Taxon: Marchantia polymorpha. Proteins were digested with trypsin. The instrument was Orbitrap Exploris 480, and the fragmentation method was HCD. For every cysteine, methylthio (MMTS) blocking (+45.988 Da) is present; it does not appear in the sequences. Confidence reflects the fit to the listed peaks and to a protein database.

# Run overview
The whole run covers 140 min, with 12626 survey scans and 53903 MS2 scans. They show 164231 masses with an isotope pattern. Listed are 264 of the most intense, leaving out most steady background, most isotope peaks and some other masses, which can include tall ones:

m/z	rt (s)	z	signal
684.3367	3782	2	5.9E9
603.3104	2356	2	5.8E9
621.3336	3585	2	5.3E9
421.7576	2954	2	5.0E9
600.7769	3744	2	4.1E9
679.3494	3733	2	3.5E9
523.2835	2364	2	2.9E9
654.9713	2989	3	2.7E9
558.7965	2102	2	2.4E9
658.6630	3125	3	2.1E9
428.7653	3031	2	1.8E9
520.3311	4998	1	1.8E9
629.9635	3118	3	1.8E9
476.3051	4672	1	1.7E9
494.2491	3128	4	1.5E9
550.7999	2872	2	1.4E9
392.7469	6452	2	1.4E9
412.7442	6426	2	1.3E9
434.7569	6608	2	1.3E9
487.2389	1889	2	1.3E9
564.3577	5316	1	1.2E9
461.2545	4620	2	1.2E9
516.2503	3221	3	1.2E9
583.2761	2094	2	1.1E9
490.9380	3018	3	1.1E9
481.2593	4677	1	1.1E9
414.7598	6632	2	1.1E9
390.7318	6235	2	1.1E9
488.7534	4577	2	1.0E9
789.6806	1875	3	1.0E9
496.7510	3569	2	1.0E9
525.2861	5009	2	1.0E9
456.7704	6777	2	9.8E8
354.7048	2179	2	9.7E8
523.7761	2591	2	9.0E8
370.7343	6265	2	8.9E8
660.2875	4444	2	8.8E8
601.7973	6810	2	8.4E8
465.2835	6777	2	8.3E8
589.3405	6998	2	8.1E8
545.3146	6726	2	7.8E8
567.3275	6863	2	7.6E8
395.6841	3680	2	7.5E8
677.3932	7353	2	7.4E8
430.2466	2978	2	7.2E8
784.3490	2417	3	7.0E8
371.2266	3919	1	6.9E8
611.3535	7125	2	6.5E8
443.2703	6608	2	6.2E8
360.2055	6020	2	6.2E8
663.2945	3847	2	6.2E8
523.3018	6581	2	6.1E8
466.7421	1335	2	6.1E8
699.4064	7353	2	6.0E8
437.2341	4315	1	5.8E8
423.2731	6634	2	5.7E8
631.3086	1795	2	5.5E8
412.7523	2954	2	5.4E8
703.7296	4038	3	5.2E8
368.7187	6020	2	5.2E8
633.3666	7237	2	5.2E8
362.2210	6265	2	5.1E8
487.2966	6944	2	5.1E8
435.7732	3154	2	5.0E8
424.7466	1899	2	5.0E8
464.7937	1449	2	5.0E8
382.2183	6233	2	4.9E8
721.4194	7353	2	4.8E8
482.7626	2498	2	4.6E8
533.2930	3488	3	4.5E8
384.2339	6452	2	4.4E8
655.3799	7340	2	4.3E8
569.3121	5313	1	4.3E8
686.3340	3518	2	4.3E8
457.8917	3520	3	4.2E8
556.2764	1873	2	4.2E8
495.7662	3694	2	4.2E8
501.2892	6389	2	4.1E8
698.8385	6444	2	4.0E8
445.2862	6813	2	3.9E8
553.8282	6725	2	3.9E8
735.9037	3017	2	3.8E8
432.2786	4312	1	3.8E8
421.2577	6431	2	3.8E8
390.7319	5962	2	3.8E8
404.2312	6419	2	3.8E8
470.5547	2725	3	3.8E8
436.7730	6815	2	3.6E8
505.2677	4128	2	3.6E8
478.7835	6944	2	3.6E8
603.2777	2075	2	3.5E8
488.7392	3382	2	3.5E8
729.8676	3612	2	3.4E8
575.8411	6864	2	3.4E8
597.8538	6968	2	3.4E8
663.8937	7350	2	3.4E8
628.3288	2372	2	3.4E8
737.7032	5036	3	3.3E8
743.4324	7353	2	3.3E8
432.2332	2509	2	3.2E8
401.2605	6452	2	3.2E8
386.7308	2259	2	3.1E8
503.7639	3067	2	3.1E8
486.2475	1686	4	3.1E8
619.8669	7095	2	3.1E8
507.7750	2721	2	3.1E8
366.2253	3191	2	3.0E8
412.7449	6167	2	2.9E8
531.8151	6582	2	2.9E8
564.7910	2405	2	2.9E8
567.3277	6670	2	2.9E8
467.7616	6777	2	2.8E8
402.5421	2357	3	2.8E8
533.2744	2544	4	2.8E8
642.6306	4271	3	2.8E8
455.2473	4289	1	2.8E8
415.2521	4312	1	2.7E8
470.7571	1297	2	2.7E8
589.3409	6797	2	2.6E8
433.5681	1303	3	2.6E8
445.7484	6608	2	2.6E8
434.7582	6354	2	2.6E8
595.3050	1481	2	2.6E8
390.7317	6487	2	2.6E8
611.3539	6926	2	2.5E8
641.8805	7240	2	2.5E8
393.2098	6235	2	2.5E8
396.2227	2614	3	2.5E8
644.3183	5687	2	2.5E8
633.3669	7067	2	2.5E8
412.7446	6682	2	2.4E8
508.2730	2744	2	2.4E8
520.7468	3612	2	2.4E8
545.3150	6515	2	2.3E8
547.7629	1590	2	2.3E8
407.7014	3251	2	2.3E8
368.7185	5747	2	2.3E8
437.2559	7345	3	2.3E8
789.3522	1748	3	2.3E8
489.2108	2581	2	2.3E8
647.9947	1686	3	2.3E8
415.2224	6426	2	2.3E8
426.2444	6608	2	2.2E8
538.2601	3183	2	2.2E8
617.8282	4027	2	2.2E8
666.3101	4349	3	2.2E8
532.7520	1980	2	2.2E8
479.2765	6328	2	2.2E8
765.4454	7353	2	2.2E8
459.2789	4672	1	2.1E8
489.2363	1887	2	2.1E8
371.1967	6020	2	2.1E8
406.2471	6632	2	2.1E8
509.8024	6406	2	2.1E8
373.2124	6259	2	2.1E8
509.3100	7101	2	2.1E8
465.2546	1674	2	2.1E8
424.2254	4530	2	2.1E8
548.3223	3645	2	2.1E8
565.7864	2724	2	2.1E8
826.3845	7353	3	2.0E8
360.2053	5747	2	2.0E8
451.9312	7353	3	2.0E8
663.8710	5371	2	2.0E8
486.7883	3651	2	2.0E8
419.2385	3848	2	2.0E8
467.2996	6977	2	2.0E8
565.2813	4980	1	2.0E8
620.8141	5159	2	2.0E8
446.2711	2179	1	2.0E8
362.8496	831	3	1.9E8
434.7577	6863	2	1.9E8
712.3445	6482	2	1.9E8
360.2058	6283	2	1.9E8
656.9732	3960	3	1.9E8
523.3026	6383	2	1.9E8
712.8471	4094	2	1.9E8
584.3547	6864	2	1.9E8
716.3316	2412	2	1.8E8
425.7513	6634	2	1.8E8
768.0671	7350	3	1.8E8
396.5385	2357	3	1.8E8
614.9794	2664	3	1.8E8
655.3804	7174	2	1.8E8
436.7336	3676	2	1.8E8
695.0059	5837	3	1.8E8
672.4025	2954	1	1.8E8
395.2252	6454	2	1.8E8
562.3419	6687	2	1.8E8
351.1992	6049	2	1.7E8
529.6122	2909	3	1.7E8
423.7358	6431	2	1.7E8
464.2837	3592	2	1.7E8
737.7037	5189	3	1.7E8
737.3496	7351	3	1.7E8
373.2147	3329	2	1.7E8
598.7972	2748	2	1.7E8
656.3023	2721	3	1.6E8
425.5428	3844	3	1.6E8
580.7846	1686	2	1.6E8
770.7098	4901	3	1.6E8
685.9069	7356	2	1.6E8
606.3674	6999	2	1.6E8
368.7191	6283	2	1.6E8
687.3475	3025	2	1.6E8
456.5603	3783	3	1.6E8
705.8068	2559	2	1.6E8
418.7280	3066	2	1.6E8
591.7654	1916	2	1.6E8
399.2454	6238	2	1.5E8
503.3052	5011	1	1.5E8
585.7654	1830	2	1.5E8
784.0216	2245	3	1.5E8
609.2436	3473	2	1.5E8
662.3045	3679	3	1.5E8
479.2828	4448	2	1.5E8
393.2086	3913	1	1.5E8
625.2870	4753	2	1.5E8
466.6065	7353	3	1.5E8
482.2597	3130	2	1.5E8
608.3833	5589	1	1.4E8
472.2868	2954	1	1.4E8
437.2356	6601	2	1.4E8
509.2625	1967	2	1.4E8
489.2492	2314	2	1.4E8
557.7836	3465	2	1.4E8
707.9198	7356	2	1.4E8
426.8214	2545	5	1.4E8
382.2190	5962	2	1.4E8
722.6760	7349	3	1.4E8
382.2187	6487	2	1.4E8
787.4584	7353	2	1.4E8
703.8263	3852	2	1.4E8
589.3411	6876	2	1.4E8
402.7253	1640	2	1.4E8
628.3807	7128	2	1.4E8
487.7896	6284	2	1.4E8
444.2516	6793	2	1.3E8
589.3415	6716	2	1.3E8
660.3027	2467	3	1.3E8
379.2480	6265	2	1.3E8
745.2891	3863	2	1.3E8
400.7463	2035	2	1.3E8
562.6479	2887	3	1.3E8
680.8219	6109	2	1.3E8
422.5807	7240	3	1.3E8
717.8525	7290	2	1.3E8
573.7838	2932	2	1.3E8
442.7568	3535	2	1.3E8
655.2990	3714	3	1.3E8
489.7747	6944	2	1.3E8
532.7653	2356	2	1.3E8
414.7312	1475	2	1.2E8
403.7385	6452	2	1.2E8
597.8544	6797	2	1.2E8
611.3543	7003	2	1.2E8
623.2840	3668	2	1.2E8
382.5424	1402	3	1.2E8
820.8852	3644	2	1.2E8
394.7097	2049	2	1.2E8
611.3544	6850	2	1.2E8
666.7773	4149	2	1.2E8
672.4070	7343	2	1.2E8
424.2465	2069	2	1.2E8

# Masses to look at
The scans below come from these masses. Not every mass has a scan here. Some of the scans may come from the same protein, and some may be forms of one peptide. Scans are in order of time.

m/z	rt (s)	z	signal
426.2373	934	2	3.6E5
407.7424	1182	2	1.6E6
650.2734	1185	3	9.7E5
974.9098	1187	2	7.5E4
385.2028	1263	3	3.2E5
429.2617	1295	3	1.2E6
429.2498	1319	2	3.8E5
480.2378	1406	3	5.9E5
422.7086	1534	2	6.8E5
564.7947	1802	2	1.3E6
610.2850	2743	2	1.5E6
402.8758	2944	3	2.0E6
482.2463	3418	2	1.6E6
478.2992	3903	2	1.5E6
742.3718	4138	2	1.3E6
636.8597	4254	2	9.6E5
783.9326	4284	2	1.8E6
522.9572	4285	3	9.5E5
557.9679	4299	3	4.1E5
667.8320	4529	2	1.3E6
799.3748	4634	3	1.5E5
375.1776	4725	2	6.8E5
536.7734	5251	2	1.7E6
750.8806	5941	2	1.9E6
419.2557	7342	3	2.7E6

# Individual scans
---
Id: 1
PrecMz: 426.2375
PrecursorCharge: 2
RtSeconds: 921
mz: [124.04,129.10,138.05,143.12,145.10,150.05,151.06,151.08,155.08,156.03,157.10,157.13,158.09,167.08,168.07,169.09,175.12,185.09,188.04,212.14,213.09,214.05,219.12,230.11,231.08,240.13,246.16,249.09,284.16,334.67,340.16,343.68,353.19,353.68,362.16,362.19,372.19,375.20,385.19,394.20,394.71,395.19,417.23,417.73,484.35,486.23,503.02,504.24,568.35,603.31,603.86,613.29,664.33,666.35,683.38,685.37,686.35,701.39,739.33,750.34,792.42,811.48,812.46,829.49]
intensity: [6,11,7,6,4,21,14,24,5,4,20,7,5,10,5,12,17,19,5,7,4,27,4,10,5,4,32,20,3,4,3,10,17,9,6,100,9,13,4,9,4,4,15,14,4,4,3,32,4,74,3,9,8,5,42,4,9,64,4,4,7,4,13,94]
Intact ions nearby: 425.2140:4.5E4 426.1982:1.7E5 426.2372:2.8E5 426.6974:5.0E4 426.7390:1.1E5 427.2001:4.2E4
Best match: unknown

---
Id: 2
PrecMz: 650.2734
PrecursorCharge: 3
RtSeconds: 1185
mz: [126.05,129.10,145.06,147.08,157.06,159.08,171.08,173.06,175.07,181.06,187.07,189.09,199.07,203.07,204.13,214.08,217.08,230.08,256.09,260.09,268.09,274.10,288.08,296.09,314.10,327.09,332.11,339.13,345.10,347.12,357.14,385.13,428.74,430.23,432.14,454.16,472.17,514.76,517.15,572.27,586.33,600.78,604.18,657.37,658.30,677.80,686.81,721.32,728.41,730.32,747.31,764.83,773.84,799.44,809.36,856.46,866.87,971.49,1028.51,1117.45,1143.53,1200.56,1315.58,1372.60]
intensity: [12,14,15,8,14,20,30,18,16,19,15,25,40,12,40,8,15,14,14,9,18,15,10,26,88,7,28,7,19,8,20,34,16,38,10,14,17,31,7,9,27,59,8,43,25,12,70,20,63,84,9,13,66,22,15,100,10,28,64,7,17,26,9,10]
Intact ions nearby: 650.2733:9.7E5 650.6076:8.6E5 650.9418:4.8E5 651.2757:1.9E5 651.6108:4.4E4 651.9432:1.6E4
Best match: ESDASSGDGDGDGAAARPEGK, probability 99%
Fragment assignments:
| m/z | ion |
|---|---|
| 204.13 | y2 |
| 430.23 | y4 |
| 586.33 | y5 |
| 657.37 | y6 |
| 728.41 | y7 |
| 799.44 | y8 |
| 856.46 | y9 |
| 428.74 | y9^2 |
| 971.49 | y10 |
| 1028.51 | y11 |
| 514.76 | y11^2 |
| 1143.53 | y12 |
| 572.27 | y12^2 |
| 1200.56 | y13 |
| 600.78 | y13^2 |
| 1315.58 | y14 |
| 658.30 | y14^2 |
| 1372.60 | y15 |
| 686.81 | y15^2 |
| 730.32 | y16^2 |
| 773.84 | y17^2 |
| 809.36 | y18^2 |
| 866.87 | y19^2 |
| 217.08 | b2 |
| 332.11 | b3 |
| 129.10 | y1-H2O |
| 677.80 | y15-H2O^2 |
| 721.32 | y16-H2O^2 |
| 764.83 | y17-H2O^2 |
| 199.07 | b2-H2O |
| 314.10 | b3-H2O |
| 385.13 | b4-H2O |
| 472.17 | b5-H2O |
| 189.09 | a2 |
| 145.06 | int(SG) |
| 147.08 | int(SS-CO) |
| 157.06 | int(SS-H2O) |
| 159.08 | int(AS) |
| 173.06 | int(GD) |
| 175.07 | int(SS) |
| 187.07 | int(DA) |
| 203.07 | int(SD) |
| 230.08 | int(GDG) |
| 256.09 | int(SDA-H2O) |
| 260.09 | int(SGD) |
| 274.10 | int(SDA) |
| 288.08 | int(DGD) |
| 345.10 | int(GDGD) |
| 347.12 | int(SSGD) |

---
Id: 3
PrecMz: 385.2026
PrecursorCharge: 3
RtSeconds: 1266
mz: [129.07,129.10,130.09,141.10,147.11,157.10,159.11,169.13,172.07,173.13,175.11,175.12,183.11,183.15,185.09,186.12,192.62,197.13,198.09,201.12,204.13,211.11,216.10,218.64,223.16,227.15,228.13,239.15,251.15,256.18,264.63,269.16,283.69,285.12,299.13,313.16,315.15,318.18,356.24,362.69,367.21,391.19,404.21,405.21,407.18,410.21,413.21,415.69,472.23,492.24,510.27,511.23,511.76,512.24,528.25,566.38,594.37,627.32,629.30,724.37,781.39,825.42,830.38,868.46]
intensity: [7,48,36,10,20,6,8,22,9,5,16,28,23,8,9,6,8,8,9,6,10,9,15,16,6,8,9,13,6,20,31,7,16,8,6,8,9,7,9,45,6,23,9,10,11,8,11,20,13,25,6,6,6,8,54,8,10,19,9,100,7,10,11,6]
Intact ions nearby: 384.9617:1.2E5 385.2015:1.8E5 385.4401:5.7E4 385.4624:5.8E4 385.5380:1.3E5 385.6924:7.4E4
Best match: LNTTPVHSER, probability 99%
Fragment assignments:
| m/z | ion |
|---|---|
| 175.12 | y1 |
| 391.19 | y3 |
| 528.25 | y4 |
| 264.63 | y4^2 |
| 627.32 | y5 |
| 724.37 | y6 |
| 362.69 | y6^2 |
| 825.42 | y7 |
| 413.21 | y7^2 |
| 228.13 | b2 |
| 511.23 | y4-NH3 |
| 404.21 | y7-H2O^2 |
| 511.76 | y9-H2O^2 |
| 512.24 | y9-NH3^2 |
| 211.11 | b2-NH3 |

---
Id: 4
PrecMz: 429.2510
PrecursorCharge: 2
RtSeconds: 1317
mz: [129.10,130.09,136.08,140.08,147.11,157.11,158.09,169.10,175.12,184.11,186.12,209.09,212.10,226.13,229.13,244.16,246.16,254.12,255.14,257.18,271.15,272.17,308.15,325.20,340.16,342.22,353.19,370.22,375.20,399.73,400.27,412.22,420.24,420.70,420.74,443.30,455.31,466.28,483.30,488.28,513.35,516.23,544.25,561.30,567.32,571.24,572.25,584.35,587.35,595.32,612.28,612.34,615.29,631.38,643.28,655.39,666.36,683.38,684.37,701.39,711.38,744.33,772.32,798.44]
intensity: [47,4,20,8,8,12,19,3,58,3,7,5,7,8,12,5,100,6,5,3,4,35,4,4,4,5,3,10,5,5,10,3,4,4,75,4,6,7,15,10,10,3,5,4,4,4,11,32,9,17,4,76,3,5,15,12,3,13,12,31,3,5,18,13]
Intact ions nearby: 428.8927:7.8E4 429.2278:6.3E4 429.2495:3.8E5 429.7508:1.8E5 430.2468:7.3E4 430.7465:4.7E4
Best match: RNVLEAR, probability 99%
Fragment assignments:
| m/z | ion |
|---|---|
| 175.12 | y1 |
| 246.16 | y2 |
| 375.20 | y3 |
| 488.28 | y4 |
| 587.35 | y5 |
| 701.39 | y6 |
| 271.15 | b2 |
| 370.22 | b3 |
| 483.30 | b4 |
| 612.34 | b5 |
| 683.38 | b6 |
| 157.11 | y1-H2O |
| 158.09 | y1-NH3 |
| 229.13 | y2-NH3 |
| 684.37 | y6-NH3 |
| 254.12 | b2-NH3 |
| 353.19 | b3-NH3 |
| 466.28 | b4-NH3 |
| 595.32 | b5-NH3 |
| 666.36 | b6-NH3 |
| 342.22 | a3 |
| 455.31 | a4 |
| 584.35 | a5 |
| 655.39 | a6 |
| 420.24 | precursor-H2O^2 |
| 420.74 | precursor-NH3^2 |

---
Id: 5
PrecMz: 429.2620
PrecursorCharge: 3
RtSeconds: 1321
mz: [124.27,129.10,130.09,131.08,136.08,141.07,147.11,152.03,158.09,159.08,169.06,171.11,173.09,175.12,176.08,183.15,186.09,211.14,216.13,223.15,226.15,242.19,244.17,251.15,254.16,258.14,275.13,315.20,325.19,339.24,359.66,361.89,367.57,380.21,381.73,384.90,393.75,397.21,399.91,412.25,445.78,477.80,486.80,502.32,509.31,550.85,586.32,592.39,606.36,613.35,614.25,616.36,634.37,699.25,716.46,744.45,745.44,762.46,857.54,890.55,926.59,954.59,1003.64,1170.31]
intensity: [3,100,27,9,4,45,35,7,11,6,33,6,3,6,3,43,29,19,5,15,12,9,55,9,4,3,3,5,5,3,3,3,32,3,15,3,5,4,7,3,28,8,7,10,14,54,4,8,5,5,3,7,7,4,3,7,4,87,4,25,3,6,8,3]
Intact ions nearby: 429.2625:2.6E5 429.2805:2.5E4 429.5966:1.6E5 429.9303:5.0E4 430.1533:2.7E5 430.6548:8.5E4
Best match: ANPLKPRPPPAK, probability 98%
Fragment assignments:
| m/z | ion |
|---|---|
| 147.11 | y1 |
| 315.20 | y3 |
| 412.25 | y4 |
| 509.31 | y5 |
| 762.46 | y7 |
| 381.73 | y7^2 |
| 890.55 | y8 |
| 445.78 | y8^2 |
| 1003.64 | y9 |
| 502.32 | y9^2 |
| 550.85 | y10^2 |
| 367.57 | y10^3 |
| 186.09 | b2 |
| 129.10 | y1-H2O |
| 130.09 | y1-NH3 |
| 745.44 | y7-NH3 |
| 169.06 | b2-NH3 |
| 158.09 | a2 |
| 183.15 | int(PL-CO) |
| 211.14 | int(PL) |
| 226.15 | int(KP) |
| 242.19 | int(LK) |
| 254.16 | int(PR) |
| 325.19 | int(NPL) |
| 339.24 | int(PLK) |
| 592.39 | int(PLKPR) |
| 616.36 | int(PRPPPA) |

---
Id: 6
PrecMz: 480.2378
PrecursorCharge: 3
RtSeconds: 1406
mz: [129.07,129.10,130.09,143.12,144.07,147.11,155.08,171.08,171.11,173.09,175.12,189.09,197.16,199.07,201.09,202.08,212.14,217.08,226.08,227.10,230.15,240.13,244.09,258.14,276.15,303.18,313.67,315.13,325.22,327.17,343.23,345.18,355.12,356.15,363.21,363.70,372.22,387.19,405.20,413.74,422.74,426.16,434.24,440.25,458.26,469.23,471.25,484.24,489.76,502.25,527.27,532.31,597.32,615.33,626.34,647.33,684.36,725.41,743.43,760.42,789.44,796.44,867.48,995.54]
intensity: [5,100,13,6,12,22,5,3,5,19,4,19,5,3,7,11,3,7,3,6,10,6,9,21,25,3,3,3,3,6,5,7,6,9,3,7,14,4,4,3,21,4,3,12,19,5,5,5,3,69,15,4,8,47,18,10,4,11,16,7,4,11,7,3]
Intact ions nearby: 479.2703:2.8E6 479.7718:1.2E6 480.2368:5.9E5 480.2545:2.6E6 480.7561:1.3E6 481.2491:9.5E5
Best match: AEQDQAAVVSHQR, probability 99%
Fragment assignments:
| m/z | ion |
|---|---|
| 175.12 | y1 |
| 303.18 | y2 |
| 527.27 | y4 |
| 626.34 | y5 |
| 313.67 | y5^2 |
| 725.41 | y6 |
| 363.21 | y6^2 |
| 796.44 | y7 |
| 867.48 | y8 |
| 434.24 | y8^2 |
| 995.54 | y9 |
| 201.09 | b2 |
| 489.76 | y9-NH3^2 |
| 426.16 | b4-H2O |
| 173.09 | a2 |
Likely interfering peptide: DTKLPEEK/2 at m/z 480.25, with y1 147.11, b2 217.08, y2 276.15, b3 345.18, y3 405.20, b4 458.26, y4 502.25, y5 615.33, b6 684.36, y6 743.43

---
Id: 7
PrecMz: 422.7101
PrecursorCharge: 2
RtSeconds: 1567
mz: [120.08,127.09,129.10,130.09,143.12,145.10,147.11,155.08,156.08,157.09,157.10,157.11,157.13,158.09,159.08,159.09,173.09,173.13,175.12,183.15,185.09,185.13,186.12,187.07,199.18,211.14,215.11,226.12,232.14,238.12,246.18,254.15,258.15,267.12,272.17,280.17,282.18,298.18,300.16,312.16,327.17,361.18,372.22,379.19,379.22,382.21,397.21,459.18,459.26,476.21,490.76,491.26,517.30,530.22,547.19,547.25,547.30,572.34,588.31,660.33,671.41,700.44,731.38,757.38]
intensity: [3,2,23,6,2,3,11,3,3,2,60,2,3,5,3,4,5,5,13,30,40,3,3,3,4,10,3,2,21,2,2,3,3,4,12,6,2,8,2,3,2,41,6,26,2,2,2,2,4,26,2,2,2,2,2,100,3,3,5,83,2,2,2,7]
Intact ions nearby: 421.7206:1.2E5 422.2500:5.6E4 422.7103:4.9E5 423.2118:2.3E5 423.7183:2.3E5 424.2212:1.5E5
Best match: SPLADEGR, probability 99%
Fragment assignments:
| m/z | ion |
|---|---|
| 175.12 | y1 |
| 232.14 | y2 |
| 361.18 | y3 |
| 476.21 | y4 |
| 547.25 | y5 |
| 660.33 | y6 |
| 757.38 | y7 |
| 379.19 | y7^2 |
| 185.09 | b2 |
| 298.18 | b3 |
| 158.09 | y1-NH3 |
| 215.11 | y2-NH3 |
| 459.18 | y4-NH3 |
| 530.22 | y5-NH3 |
| 280.17 | b3-H2O |
| 157.10 | a2 |
| 157.13 | int(LA-CO) |
| 159.08 | int(AD-CO) |
| 183.15 | int(PL-CO) |
| 185.13 | int(LA) |
| 187.07 | int(AD) |
| 211.14 | int(PL) |
| 282.18 | int(PLA) |
| 300.16 | int(LAD) |
| 397.21 | int(PLAD) |

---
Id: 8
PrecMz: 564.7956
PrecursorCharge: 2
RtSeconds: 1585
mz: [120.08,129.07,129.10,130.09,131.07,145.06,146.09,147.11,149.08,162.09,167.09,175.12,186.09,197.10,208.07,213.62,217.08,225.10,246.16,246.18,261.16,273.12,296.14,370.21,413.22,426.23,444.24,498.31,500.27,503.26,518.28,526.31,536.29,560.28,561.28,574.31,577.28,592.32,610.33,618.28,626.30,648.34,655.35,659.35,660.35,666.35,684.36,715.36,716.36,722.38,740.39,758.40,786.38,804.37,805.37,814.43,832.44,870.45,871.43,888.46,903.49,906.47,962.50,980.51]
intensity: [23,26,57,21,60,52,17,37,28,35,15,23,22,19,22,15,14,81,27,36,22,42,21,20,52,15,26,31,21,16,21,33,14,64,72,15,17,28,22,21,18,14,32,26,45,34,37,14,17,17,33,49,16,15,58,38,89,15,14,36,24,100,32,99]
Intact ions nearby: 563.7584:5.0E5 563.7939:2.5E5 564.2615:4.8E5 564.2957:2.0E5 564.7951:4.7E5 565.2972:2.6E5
Best match: SHASEILQNK selected as M+2, probability 20% / SHASEILQ(deam)NK selected as M+1, probability 15% / SHASEILQN(deam)K selected as M+1, probability 5%
Either deamidation, or the instrument picked a heavier isotope.
Fragment assignments under the best match:
| m/z | ion |
|---|---|
| 147.11 | y1 |
| 261.16 | y2 |
| 225.10 | b2 |
| 296.14 | b3 |
| 129.10 | y1-H2O |
| 130.09 | y1-NH3 |
| 814.43 | y7-NH3 |
| 197.10 | a2 |

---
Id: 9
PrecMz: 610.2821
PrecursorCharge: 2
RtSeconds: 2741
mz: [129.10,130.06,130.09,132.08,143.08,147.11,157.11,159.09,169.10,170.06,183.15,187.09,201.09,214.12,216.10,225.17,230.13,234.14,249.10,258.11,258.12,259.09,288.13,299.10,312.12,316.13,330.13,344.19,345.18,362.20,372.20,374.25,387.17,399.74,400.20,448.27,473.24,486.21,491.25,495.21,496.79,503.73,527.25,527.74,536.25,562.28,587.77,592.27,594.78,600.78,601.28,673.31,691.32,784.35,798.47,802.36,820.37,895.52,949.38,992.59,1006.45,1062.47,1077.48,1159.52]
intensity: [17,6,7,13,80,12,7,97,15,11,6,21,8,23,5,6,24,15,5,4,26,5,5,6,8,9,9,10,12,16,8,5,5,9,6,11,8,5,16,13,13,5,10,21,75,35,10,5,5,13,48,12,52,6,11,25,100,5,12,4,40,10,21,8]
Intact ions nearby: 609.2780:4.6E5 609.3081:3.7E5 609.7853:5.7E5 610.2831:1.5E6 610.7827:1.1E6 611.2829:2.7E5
Best match: AAAWEEAEQSK, probability 99%
Fragment assignments:
| m/z | ion |
|---|---|
| 147.11 | y1 |
| 234.14 | y2 |
| 362.20 | y3 |
| 491.25 | y4 |
| 562.28 | y5 |
| 691.32 | y6 |
| 820.37 | y7 |
| 1006.45 | y8 |
| 503.73 | y8^2 |
| 1077.48 | y9 |
| 143.08 | b2 |
| 214.12 | b3 |
| 400.20 | b4 |
| 129.10 | y1-H2O |
| 130.09 | y1-NH3 |
| 344.19 | y3-H2O |
| 345.18 | y3-NH3 |
| 473.24 | y4-H2O |
| 673.31 | y6-H2O |
| 802.36 | y7-H2O |
| 495.21 | y8-NH3^2 |
| 372.20 | a4 |
| 601.28 | precursor-H2O^2 |
| 201.09 | int(EA) |
| 216.10 | int(QS) |
| 230.13 | int(AW-CO) |
| 258.11 | int(EQ) |
| 258.12 | int(AW) |
| 259.09 | int(EE) |
| 288.13 | int(WE-CO) |
| 312.12 | int(EEA-H2O) |
| 316.13 | int(WE) |
| 330.13 | int(EEA) |
| 387.17 | int(AWE) |
| 159.09 | Imm-W |

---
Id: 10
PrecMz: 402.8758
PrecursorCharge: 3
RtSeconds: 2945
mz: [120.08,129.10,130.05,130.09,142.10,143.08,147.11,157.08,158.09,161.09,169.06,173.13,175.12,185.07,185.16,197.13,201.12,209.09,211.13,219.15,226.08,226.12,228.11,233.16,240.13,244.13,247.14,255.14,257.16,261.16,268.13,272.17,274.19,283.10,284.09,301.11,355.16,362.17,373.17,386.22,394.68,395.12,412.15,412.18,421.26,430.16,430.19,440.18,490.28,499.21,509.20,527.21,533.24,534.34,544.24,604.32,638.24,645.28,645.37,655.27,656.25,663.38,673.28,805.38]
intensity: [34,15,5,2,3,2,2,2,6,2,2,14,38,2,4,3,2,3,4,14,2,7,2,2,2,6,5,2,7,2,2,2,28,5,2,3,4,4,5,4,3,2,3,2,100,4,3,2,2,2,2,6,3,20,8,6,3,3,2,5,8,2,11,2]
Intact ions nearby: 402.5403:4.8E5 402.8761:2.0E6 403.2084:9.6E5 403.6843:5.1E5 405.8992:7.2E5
Best match: DKEGNELFVR, probability 98%
Fragment assignments:
| m/z | ion |
|---|---|
| 175.12 | y1 |
| 274.19 | y2 |
| 421.26 | y3 |
| 211.13 | y3^2 |
| 534.34 | y4 |
| 663.38 | y5 |
| 244.13 | b2 |
| 373.17 | b3 |
| 430.19 | b4 |
| 544.24 | b5 |
| 673.28 | b6 |
| 158.09 | y1-NH3 |
| 257.16 | y2-NH3 |
| 645.37 | y5-H2O |
| 226.12 | b2-H2O |
| 355.16 | b3-H2O |
| 412.18 | b4-H2O |
| 527.21 | b5-NH3 |
| 655.27 | b6-H2O |
| 656.25 | b6-NH3 |
| 645.28 | a6 |
| 219.15 | int(FV-CO) |
| 233.16 | int(LF-CO) |
| 247.14 | int(FV) |
| 261.16 | int(LF) |
| 283.10 | int(EGN-H2O) |
| 301.11 | int(EGN) |
| 430.16 | int(EGNE) |
| 120.08 | Imm-F |

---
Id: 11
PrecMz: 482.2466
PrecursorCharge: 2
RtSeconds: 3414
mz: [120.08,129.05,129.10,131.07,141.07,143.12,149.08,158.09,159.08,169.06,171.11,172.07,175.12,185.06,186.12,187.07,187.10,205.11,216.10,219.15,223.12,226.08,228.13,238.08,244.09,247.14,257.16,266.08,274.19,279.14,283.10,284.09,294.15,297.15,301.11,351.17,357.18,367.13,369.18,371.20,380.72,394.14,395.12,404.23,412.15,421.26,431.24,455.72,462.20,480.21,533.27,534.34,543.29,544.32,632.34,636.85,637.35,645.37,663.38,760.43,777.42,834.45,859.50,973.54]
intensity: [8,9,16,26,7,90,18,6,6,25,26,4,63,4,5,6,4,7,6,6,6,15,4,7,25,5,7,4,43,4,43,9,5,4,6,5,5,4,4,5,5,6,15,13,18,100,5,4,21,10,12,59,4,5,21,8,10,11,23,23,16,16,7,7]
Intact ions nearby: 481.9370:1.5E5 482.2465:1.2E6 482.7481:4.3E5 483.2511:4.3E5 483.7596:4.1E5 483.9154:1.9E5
Against scan 10, the neutral mass is about 243.13 Da lighter. Recurring here: scan 10's y1, y2, y3, y4 and y5. Moved by the same mass: scan 10's b4 to 187.07 (b2 here), b5 to 301.11 (b3 here).
Best match: EGNELFVR, probability 99%
Fragment assignments:
| m/z | ion |
|---|---|
| 175.12 | y1 |
| 274.19 | y2 |
| 421.26 | y3 |
| 534.34 | y4 |
| 663.38 | y5 |
| 777.42 | y6 |
| 834.45 | y7 |
| 187.07 | b2 |
| 301.11 | b3 |
| 158.09 | y1-NH3 |
| 257.16 | y2-NH3 |
| 404.23 | y3-NH3 |
| 645.37 | y5-H2O |
| 169.06 | b2-H2O |
| 283.10 | b3-H2O |
| 284.09 | b3-NH3 |
| 412.15 | b4-H2O |
| 159.08 | a2 |
| 172.07 | int(GN) |
| 216.10 | int(NE-CO) |
| 219.15 | int(FV-CO) |
| 226.08 | int(NE-H2O) |
| 244.09 | int(NE) |
| 247.14 | int(FV) |
| 357.18 | int(NEL) |
| 120.08 | Imm-F |
Likely interfering peptide: GLGLENVKVETQR/3 at m/z 481.60, with b2 171.11, b3 228.13, y4 533.27, y5 632.34, y6 760.43, y7 859.50, y8 973.54

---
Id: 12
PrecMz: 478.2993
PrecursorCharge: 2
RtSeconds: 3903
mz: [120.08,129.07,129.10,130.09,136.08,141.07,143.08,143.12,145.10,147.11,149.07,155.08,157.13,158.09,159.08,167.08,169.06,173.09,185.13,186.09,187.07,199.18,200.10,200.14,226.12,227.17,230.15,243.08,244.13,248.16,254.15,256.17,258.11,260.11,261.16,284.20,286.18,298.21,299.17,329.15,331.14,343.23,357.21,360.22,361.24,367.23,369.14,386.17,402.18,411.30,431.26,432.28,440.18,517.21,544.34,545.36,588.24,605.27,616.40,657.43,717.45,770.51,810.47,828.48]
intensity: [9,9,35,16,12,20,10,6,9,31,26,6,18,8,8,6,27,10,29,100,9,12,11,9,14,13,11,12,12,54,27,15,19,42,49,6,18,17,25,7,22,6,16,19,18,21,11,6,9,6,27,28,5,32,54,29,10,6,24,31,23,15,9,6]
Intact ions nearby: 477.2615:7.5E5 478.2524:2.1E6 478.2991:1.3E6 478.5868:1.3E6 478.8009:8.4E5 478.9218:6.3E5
Best match: ANLLLAVNK, probability 99%
Fragment assignments:
| m/z | ion |
|---|---|
| 147.11 | y1 |
| 261.16 | y2 |
| 360.22 | y3 |
| 431.26 | y4 |
| 544.34 | y5 |
| 657.43 | y6 |
| 770.51 | y7 |
| 186.09 | b2 |
| 299.17 | b3 |
| 129.10 | y1-H2O |
| 130.09 | y1-NH3 |
| 244.13 | y2-NH3 |
| 169.06 | b2-NH3 |
| 158.09 | a2 |
| 284.20 | int(LAV) |
| 298.21 | int(LLA) |
| 411.30 | int(LLLA) |
Likely interfering peptide: MQAADAQTALAITK/3 at m/z 478.25, with y2 248.16, b2 260.11, b3 331.14, y3 361.24, b4 402.18, y4 432.28, b5 517.21, y5 545.36, b6 588.24, y6 616.40, y7 717.45

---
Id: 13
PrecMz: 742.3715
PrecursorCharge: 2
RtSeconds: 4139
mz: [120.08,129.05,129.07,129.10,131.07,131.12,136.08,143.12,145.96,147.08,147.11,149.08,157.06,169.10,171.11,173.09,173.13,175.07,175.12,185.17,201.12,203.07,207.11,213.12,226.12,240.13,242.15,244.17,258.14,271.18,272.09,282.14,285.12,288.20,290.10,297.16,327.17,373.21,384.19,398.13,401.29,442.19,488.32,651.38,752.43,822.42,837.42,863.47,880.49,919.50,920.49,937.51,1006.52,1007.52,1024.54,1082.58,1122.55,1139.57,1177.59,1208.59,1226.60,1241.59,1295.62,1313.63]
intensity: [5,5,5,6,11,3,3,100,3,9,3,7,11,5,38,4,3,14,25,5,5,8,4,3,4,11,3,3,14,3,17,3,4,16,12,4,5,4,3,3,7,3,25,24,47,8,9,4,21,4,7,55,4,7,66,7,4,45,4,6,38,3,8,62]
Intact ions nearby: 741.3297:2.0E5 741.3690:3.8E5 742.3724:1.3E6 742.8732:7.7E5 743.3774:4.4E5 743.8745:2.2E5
Best match: GISSDSGQTYSILR, probability 99%
Fragment assignments:
| m/z | ion |
|---|---|
| 175.12 | y1 |
| 288.20 | y2 |
| 401.29 | y3 |
| 488.32 | y4 |
| 651.38 | y5 |
| 752.43 | y6 |
| 880.49 | y7 |
| 937.51 | y8 |
| 1024.54 | y9 |
| 1139.57 | y10 |
| 1226.60 | y11 |
| 1313.63 | y12 |
| 171.11 | b2 |
| 258.14 | b3 |
| 271.18 | y2-NH3 |
| 863.47 | y7-NH3 |
| 919.50 | y8-H2O |
| 920.49 | y8-NH3 |
| 1006.52 | y9-H2O |
| 1007.52 | y9-NH3 |
| 1122.55 | y10-NH3 |
| 1208.59 | y11-H2O |
| 1295.62 | y12-H2O |
| 240.13 | b3-H2O |
| 327.17 | b4-H2O |
| 442.19 | b5-H2O |
| 143.12 | a2 |
| 147.08 | int(SS-CO) |
| 157.06 | int(SS-H2O) |
| 173.13 | int(IS-CO) |
| 175.07 | int(SS) |
| 201.12 | int(IS) |
| 203.07 | int(SD) |
| 272.09 | int(SSD-H2O) |
| 290.10 | int(SSD) |
| 136.08 | Imm-Y |

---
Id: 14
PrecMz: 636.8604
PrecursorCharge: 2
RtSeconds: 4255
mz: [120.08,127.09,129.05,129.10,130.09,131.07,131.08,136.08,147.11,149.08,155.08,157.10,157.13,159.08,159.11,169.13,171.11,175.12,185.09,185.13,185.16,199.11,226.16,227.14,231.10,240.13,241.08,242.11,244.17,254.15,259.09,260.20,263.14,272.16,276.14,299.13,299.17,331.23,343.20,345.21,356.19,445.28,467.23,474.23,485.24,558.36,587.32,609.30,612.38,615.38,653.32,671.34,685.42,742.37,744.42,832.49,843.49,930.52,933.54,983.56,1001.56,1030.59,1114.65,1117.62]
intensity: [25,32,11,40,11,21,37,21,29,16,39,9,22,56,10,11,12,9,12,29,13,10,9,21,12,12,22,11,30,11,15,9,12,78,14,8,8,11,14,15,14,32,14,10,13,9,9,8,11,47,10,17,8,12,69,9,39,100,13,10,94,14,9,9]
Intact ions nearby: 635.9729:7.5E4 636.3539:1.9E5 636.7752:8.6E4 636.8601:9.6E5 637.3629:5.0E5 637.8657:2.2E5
Best match: SAIASVEGINAIK, probability 99%
Fragment assignments:
| m/z | ion |
|---|---|
| 147.11 | y1 |
| 260.20 | y2 |
| 331.23 | y3 |
| 445.28 | y4 |
| 558.36 | y5 |
| 615.38 | y6 |
| 744.42 | y7 |
| 843.49 | y8 |
| 930.52 | y9 |
| 1001.56 | y10 |
| 1114.65 | y11 |
| 159.08 | b2 |
| 272.16 | b3 |
| 343.20 | b4 |
| 129.10 | y1-H2O |
| 130.09 | y1-NH3 |
| 983.56 | y10-H2O |
| 254.15 | b3-H2O |
| 131.08 | a2 |
| 244.17 | a3 |
| 157.13 | int(AI-CO) |
| 171.11 | int(GI) |
| 185.13 | int(AI) |
| 299.17 | int(INA) |
| 356.19 | int(GINA) |

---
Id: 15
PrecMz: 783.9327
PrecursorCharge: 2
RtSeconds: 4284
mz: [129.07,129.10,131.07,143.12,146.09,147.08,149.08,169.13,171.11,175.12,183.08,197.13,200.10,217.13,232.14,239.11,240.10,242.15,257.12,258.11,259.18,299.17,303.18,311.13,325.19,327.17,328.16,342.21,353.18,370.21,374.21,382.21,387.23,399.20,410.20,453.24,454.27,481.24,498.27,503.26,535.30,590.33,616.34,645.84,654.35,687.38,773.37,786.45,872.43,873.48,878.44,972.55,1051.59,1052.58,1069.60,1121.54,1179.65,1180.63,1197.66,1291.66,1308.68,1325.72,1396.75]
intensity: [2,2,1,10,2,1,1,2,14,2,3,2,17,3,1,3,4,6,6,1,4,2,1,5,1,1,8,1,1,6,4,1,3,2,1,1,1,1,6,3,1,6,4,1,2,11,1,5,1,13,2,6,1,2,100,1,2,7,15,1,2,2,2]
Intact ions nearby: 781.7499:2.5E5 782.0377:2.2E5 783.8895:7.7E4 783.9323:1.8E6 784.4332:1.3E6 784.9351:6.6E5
Best match: AVAQQPVSVAIEAAGR, probability 99%
Fragment assignments:
| m/z | ion |
|---|---|
| 175.12 | y1 |
| 232.14 | y2 |
| 303.18 | y3 |
| 374.21 | y4 |
| 503.26 | y5 |
| 616.34 | y6 |
| 687.38 | y7 |
| 786.45 | y8 |
| 873.48 | y9 |
| 972.55 | y10 |
| 1069.60 | y11 |
| 535.30 | y11^2 |
| 1197.66 | y12 |
| 1325.72 | y13 |
| 1396.75 | y14 |
| 171.11 | b2 |
| 242.15 | b3 |
| 370.21 | b4 |
| 498.27 | b5 |
| 1051.59 | y11-H2O |
| 1052.58 | y11-NH3 |
| 1179.65 | y12-H2O |
| 1180.63 | y12-NH3 |
| 590.33 | y12-H2O^2 |
| 1308.68 | y13-NH3 |
| 654.35 | y13-H2O^2 |
| 353.18 | b4-NH3 |
| 481.24 | b5-NH3 |
| 143.12 | a2 |
| 342.21 | a4 |
| 129.07 | int(AG) |
| 169.13 | int(PV-CO) |
| 197.13 | int(PV) |
| 200.10 | int(AQ) |
| 257.12 | int(QQ) |
| 299.17 | int(VAQ) |
| 325.19 | int(QPV) |
| 328.16 | int(AQQ) |
| 453.24 | int(QQPV) |
| 454.27 | int(PVSVA) |

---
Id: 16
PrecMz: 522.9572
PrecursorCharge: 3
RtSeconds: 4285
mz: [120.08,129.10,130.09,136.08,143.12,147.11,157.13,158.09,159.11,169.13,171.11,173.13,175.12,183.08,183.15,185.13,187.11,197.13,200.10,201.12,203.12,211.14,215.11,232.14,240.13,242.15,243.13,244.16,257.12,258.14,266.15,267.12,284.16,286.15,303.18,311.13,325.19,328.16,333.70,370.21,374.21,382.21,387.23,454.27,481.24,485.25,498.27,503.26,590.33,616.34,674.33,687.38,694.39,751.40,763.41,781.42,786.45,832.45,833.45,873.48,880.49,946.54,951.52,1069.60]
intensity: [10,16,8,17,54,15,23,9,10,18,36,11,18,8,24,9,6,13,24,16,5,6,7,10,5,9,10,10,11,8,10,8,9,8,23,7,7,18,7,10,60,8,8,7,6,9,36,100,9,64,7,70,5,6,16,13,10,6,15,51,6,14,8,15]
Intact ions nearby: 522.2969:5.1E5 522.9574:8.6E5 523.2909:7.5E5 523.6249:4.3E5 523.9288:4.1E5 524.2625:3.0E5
The same neutral mass as scan 15, at another charge and at about the same time. The peaks in common include that scan's y3, y4, y5, y6, y7, y8, y9 and y11.
Best match: AVAQQPVSVAIEAAGR, probability 99%
Fragment assignments:
| m/z | ion |
|---|---|
| 175.12 | y1 |
| 232.14 | y2 |
| 303.18 | y3 |
| 374.21 | y4 |
| 503.26 | y5 |
| 616.34 | y6 |
| 687.38 | y7 |
| 786.45 | y8 |
| 873.48 | y9 |
| 1069.60 | y11 |
| 171.11 | b2 |
| 242.15 | b3 |
| 370.21 | b4 |
| 498.27 | b5 |
| 694.39 | b7 |
| 781.42 | b8 |
| 880.49 | b9 |
| 951.52 | b10 |
| 158.09 | y1-NH3 |
| 215.11 | y2-NH3 |
| 286.15 | y3-NH3 |
| 485.25 | y5-H2O |
| 590.33 | y12-H2O^2 |
| 481.24 | b5-NH3 |
| 763.41 | b8-H2O |
| 143.12 | a2 |
| 157.13 | int(AI-CO) |
| 159.11 | int(VS-CO) |
| 169.13 | int(PV-CO) |
| 185.13 | int(AI) |
| 187.11 | int(VS) |
| 197.13 | int(PV) |
| 200.10 | int(AQ) |
| 240.13 | int(SVA-H2O) |
| 243.13 | int(IE) |
| 257.12 | int(QQ) |
| 258.14 | int(SVA) |
| 266.15 | int(PVS-H2O) |
| 284.16 | int(PVS) |
| 325.19 | int(QPV) |
| 328.16 | int(AQQ) |
| 454.27 | int(PVSVA) |

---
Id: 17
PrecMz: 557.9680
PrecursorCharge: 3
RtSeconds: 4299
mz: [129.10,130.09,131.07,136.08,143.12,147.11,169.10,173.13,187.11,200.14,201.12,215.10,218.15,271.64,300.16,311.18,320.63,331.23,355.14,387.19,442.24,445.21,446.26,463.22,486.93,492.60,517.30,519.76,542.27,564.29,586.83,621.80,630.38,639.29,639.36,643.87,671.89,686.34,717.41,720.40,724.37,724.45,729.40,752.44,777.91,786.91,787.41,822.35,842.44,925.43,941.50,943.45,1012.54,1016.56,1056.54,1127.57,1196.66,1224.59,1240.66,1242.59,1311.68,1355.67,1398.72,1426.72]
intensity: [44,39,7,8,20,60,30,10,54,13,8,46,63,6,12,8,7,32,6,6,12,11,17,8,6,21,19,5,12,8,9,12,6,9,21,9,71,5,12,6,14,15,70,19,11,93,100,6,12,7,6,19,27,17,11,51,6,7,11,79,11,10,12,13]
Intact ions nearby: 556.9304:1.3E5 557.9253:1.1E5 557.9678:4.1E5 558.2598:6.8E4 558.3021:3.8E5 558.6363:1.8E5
Best match: VDDGIRPTTSLADLAK, probability 99%
Fragment assignments:
| m/z | ion |
|---|---|
| 147.11 | y1 |
| 218.15 | y2 |
| 331.23 | y3 |
| 446.26 | y4 |
| 517.30 | y5 |
| 630.38 | y6 |
| 717.41 | y7 |
| 1016.56 | y10 |
| 586.83 | y11^2 |
| 671.89 | y13^2 |
| 729.40 | y14^2 |
| 786.91 | y15^2 |
| 215.10 | b2 |
| 129.10 | y1-H2O |
| 130.09 | y1-NH3 |
| 200.14 | y2-H2O |
| 201.12 | y2-NH3 |
| 720.40 | y14-H2O^2 |
| 777.91 | y15-H2O^2 |
| 187.11 | a2 |
| 300.16 | int(PTT) |
| 387.19 | int(PTTS) |
| 442.24 | int(DGIR) |
| 787.41 | y15^2 13C |

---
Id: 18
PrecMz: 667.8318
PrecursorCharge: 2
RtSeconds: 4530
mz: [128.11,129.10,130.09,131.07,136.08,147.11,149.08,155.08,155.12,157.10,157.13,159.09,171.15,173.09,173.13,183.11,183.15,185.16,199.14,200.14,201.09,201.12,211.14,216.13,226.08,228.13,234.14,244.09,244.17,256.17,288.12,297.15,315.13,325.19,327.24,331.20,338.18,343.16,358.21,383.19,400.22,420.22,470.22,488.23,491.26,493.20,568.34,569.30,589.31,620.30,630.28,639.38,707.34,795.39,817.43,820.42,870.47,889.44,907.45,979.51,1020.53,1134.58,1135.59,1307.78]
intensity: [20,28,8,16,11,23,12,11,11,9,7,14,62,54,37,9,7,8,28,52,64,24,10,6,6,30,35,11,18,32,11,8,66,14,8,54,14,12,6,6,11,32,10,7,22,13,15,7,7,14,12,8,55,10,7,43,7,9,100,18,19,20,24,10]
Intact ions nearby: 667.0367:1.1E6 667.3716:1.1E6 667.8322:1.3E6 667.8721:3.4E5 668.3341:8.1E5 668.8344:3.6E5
Best match: AENLSLSEAWSK, probability 99%
Fragment assignments:
| m/z | ion |
|---|---|
| 147.11 | y1 |
| 234.14 | y2 |
| 420.22 | y3 |
| 491.26 | y4 |
| 620.30 | y5 |
| 707.34 | y6 |
| 820.42 | y7 |
| 907.45 | y8 |
| 1020.53 | y9 |
| 1134.58 | y10 |
| 201.09 | b2 |
| 315.13 | b3 |
| 129.10 | y1-H2O |
| 130.09 | y1-NH3 |
| 216.13 | y2-H2O |
| 889.44 | y8-H2O |
| 173.09 | a2 |
| 173.13 | int(LS-CO) |
| 183.11 | int(LS-H2O) |
| 200.14 | int(NL-CO) |
| 201.12 | int(LS) |
| 226.08 | int(EN-H2O) |
| 228.13 | int(NL) |
| 244.09 | int(EN) |
| 288.12 | int(SEA) |
| 159.09 | Imm-W |

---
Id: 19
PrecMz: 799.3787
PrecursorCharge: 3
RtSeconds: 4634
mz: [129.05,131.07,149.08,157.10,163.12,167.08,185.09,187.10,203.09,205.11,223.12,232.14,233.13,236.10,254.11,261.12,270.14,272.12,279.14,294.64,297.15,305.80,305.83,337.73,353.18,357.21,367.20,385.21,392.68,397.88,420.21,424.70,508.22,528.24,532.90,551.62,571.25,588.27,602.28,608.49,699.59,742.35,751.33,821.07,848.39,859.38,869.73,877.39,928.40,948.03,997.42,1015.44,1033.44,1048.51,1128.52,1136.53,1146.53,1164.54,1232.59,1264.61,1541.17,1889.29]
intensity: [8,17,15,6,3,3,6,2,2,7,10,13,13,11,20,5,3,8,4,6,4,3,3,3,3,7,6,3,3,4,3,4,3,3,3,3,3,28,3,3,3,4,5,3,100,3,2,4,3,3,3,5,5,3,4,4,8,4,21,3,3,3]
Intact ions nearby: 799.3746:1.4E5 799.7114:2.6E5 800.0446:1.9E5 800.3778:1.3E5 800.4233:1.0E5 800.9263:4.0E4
Best match: LSSAGADSTSSSIPSSIPYPSGDGR, probability 90%
Fragment assignments:
| m/z | ion |
|---|---|
| 232.14 | y2 |
| 588.27 | y6 |
| 294.64 | y6^2 |
| 751.33 | y7 |
| 848.39 | y8 |
| 424.70 | y8^2 |
| 1048.51 | y10 |
| 1232.59 | y12 |
| 602.28 | b7 |
| 877.39 | b10 |
| 1164.54 | b13 |
| 571.25 | y6-NH3 |
| 270.14 | b3-H2O |
| 859.38 | b10-H2O |
| 1033.44 | b12-H2O |
| 1146.53 | b13-H2O |
| 157.10 | int(PS-CO) |
| 167.08 | int(PS-H2O) |
| 185.09 | int(PS) |
| 233.13 | int(PY-CO) |
| 254.11 | int(PSS-H2O) |
| 261.12 | int(PY) |
| 272.12 | int(PSS) |
| 385.21 | int(SSIP) |

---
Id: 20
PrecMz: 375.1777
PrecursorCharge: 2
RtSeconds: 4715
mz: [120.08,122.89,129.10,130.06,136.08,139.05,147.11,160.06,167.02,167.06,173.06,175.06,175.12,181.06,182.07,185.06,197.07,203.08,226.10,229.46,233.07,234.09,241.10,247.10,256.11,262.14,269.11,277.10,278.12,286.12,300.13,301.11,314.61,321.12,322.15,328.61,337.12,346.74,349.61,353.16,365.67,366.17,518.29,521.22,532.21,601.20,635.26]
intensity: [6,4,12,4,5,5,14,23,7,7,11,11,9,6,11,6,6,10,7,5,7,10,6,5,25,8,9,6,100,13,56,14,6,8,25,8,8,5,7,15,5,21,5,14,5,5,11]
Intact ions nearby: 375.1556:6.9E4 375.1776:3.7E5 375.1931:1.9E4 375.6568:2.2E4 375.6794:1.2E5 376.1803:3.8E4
Best match: not identified

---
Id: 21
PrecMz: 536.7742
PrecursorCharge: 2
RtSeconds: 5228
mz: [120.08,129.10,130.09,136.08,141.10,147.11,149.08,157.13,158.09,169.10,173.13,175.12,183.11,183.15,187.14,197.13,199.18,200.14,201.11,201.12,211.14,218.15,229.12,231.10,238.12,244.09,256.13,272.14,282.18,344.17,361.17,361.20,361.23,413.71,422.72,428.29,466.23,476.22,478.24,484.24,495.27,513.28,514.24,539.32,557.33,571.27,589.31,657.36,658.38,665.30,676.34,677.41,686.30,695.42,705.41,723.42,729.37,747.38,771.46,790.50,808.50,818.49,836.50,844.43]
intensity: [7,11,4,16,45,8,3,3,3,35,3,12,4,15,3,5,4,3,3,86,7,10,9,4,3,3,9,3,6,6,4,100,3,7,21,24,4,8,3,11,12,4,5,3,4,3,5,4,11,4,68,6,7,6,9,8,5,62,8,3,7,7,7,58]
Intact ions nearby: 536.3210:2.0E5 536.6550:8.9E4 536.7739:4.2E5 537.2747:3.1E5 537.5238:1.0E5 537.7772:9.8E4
Best match: DLPASIDWR, probability 99%
Fragment assignments:
| m/z | ion |
|---|---|
| 175.12 | y1 |
| 361.20 | y2 |
| 476.22 | y3 |
| 589.31 | y4 |
| 676.34 | y5 |
| 747.38 | y6 |
| 844.43 | y7 |
| 422.72 | y7^2 |
| 229.12 | b2 |
| 484.24 | b5 |
| 158.09 | y1-NH3 |
| 344.17 | y2-NH3 |
| 729.37 | y6-H2O |
| 413.71 | y7-H2O^2 |
| 466.23 | b5-H2O |
| 201.12 | a2 |
| 141.10 | int(PA-CO) |
| 169.10 | int(PA) |
| 183.15 | int(LP-CO) |
| 211.14 | int(LP) |
| 238.12 | int(PAS-H2O) |
| 256.13 | int(PAS) |
| 282.18 | int(LPA) |

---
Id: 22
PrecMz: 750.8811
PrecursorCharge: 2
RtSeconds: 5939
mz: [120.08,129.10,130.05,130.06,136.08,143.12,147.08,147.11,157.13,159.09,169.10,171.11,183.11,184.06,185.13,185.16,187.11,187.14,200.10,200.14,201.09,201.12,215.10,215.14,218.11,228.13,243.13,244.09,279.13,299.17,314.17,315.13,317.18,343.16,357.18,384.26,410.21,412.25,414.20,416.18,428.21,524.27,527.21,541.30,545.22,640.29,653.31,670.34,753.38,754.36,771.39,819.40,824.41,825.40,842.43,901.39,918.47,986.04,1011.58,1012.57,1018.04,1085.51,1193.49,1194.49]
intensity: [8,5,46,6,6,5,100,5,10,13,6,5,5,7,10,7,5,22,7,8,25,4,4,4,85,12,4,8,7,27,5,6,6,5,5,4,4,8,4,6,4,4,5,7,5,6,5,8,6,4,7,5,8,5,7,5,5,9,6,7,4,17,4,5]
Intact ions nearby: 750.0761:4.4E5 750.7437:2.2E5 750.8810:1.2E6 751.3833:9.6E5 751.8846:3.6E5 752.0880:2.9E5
Best match: ALNLEETAQDVVAQ, probability 99%
Fragment assignments:
| m/z | ion |
|---|---|
| 147.08 | y1 |
| 218.11 | y2 |
| 317.18 | y3 |
| 185.13 | b2 |
| 299.17 | b3 |
| 412.25 | b4 |
| 541.30 | b5 |
| 670.34 | b6 |
| 771.39 | b7 |
| 842.43 | b8 |
| 1085.51 | b10 |
| 130.05 | y1-NH3 |
| 200.10 | y2-H2O |
| 201.09 | y2-NH3 |
| 524.27 | b5-NH3 |
| 653.31 | b6-NH3 |
| 753.38 | b7-H2O |
| 754.36 | b7-NH3 |
| 824.41 | b8-H2O |
| 825.40 | b8-NH3 |
| 157.13 | a2 |
| 384.26 | a4 |
| 143.12 | int(VA-CO) |
| 171.11 | int(VA) |
| 187.11 | int(DV-CO) |
| 200.14 | int(LN-CO) |
| 215.10 | int(DV) |
| 215.14 | int(LE-CO) |
| 228.13 | int(LN) |
| 243.13 | int(LE) |
| 244.09 | int(QD) |
| 314.17 | int(DVV) |
| 315.13 | int(AQD) |
| 343.16 | int(QDV) |
| 357.18 | int(NLE) |
| 414.20 | int(AQDV) |
| 416.18 | int(TAQD) |

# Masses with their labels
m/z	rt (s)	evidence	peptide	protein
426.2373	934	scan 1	unlabelled	-
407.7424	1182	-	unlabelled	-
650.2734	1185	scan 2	ESDASSGDGDGDGAAARPEGK	Remorin C-terminal domain-containing protein (A0AAF6AVE2)
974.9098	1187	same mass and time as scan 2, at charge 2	ESDASSGDGDGDGAAARPEGK	Remorin C-terminal domain-containing protein (A0AAF6AVE2)
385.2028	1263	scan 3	LNTTPVHSER	Remorin C-terminal domain-containing protein (A0AAF6AVE2)
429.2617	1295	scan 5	ANPLKPRPPPAK	Remorin C-terminal domain-containing protein (A0AAF6AVE2)
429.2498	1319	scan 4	RNVLEAR	Remorin C-terminal domain-containing protein (A0AAF6AVE2)
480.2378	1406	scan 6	AEQDQAAVVSHQR	acetyl-CoA C-acyltransferase (A0A176WKD8)
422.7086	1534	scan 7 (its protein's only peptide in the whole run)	SPLADEGR	Protein-serine/threonine kinase (A0AAF6B4G9) (rests on one peptide)
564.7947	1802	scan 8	SHASEILQNK selected as M+2 (only a guess)	Remorin C-terminal domain-containing protein (A0AAF6AVE2), if the peptide is right
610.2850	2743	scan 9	AAAWEEAEQSK	Remorin C-terminal domain-containing protein (A0AAF6AVE2)
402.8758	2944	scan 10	DKEGNELFVR	psbB
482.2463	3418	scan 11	EGNELFVR	psbB
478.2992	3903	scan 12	ANLLLAVNK	Remorin C-terminal domain-containing protein (A0AAF6AVE2)
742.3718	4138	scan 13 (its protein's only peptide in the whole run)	GISSDSGQTYSILR	tRNA (guanine(26)-N(2))-dimethyltransferase (A0AAF6AK08) (rests on one peptide)
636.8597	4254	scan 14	SAIASVEGINAIK	Granulins domain-containing protein (A0A176W807)
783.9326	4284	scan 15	AVAQQPVSVAIEAAGR	Granulins domain-containing protein (A0A176W807)
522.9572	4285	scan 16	AVAQQPVSVAIEAAGR	Granulins domain-containing protein (A0A176W807)
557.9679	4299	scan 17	VDDGIRPTTSLADLAK	acetyl-CoA C-acyltransferase (A0A176WKD8)
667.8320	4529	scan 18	AENLSLSEAWSK	psbB
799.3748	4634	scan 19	LSSAGADSTSSSIPSSIPYPSGDGR	Remorin C-terminal domain-containing protein (A0AAF6AVE2)
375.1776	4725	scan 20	unlabelled	-
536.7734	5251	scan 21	DLPASIDWR	Granulins domain-containing protein (A0A176W807)
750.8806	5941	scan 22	ALNLEETAQDVVAQ	Selenoprotein H (A0A176VHG2)
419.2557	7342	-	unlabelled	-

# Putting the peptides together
- Scans 2, 3, 4, 5, 9, 12 and 19: 7 peptides of Remorin C-terminal domain-containing protein (Mp_1g28990, A0AAF6AVE2). These scans cover residues 173-197, 354-365, 524-544, 556-564, 687-696 and 753-770 of its 875 residues. Scan 8 may belong here too.
- Scans 6 and 17: 2 peptides of acetyl-CoA C-acyltransferase (AXG93_4085s1170, A0A176WKD8). These scans cover residues 276-288 and 324-339 of its 526 residues.
- Scans 10, 11 and 18: 3 peptides of Photosystem II CP47 reaction center protein (psbB, P06412). These scans cover residues 293-304 and 348-357 of its 508 residues.
- Scans 14, 15, 16 and 21: 3 peptides of Granulins domain-containing protein (AXG93_223s1220, A0A176W807). These scans cover residues 168-176, 197-209 and 294-309 of its 502 residues.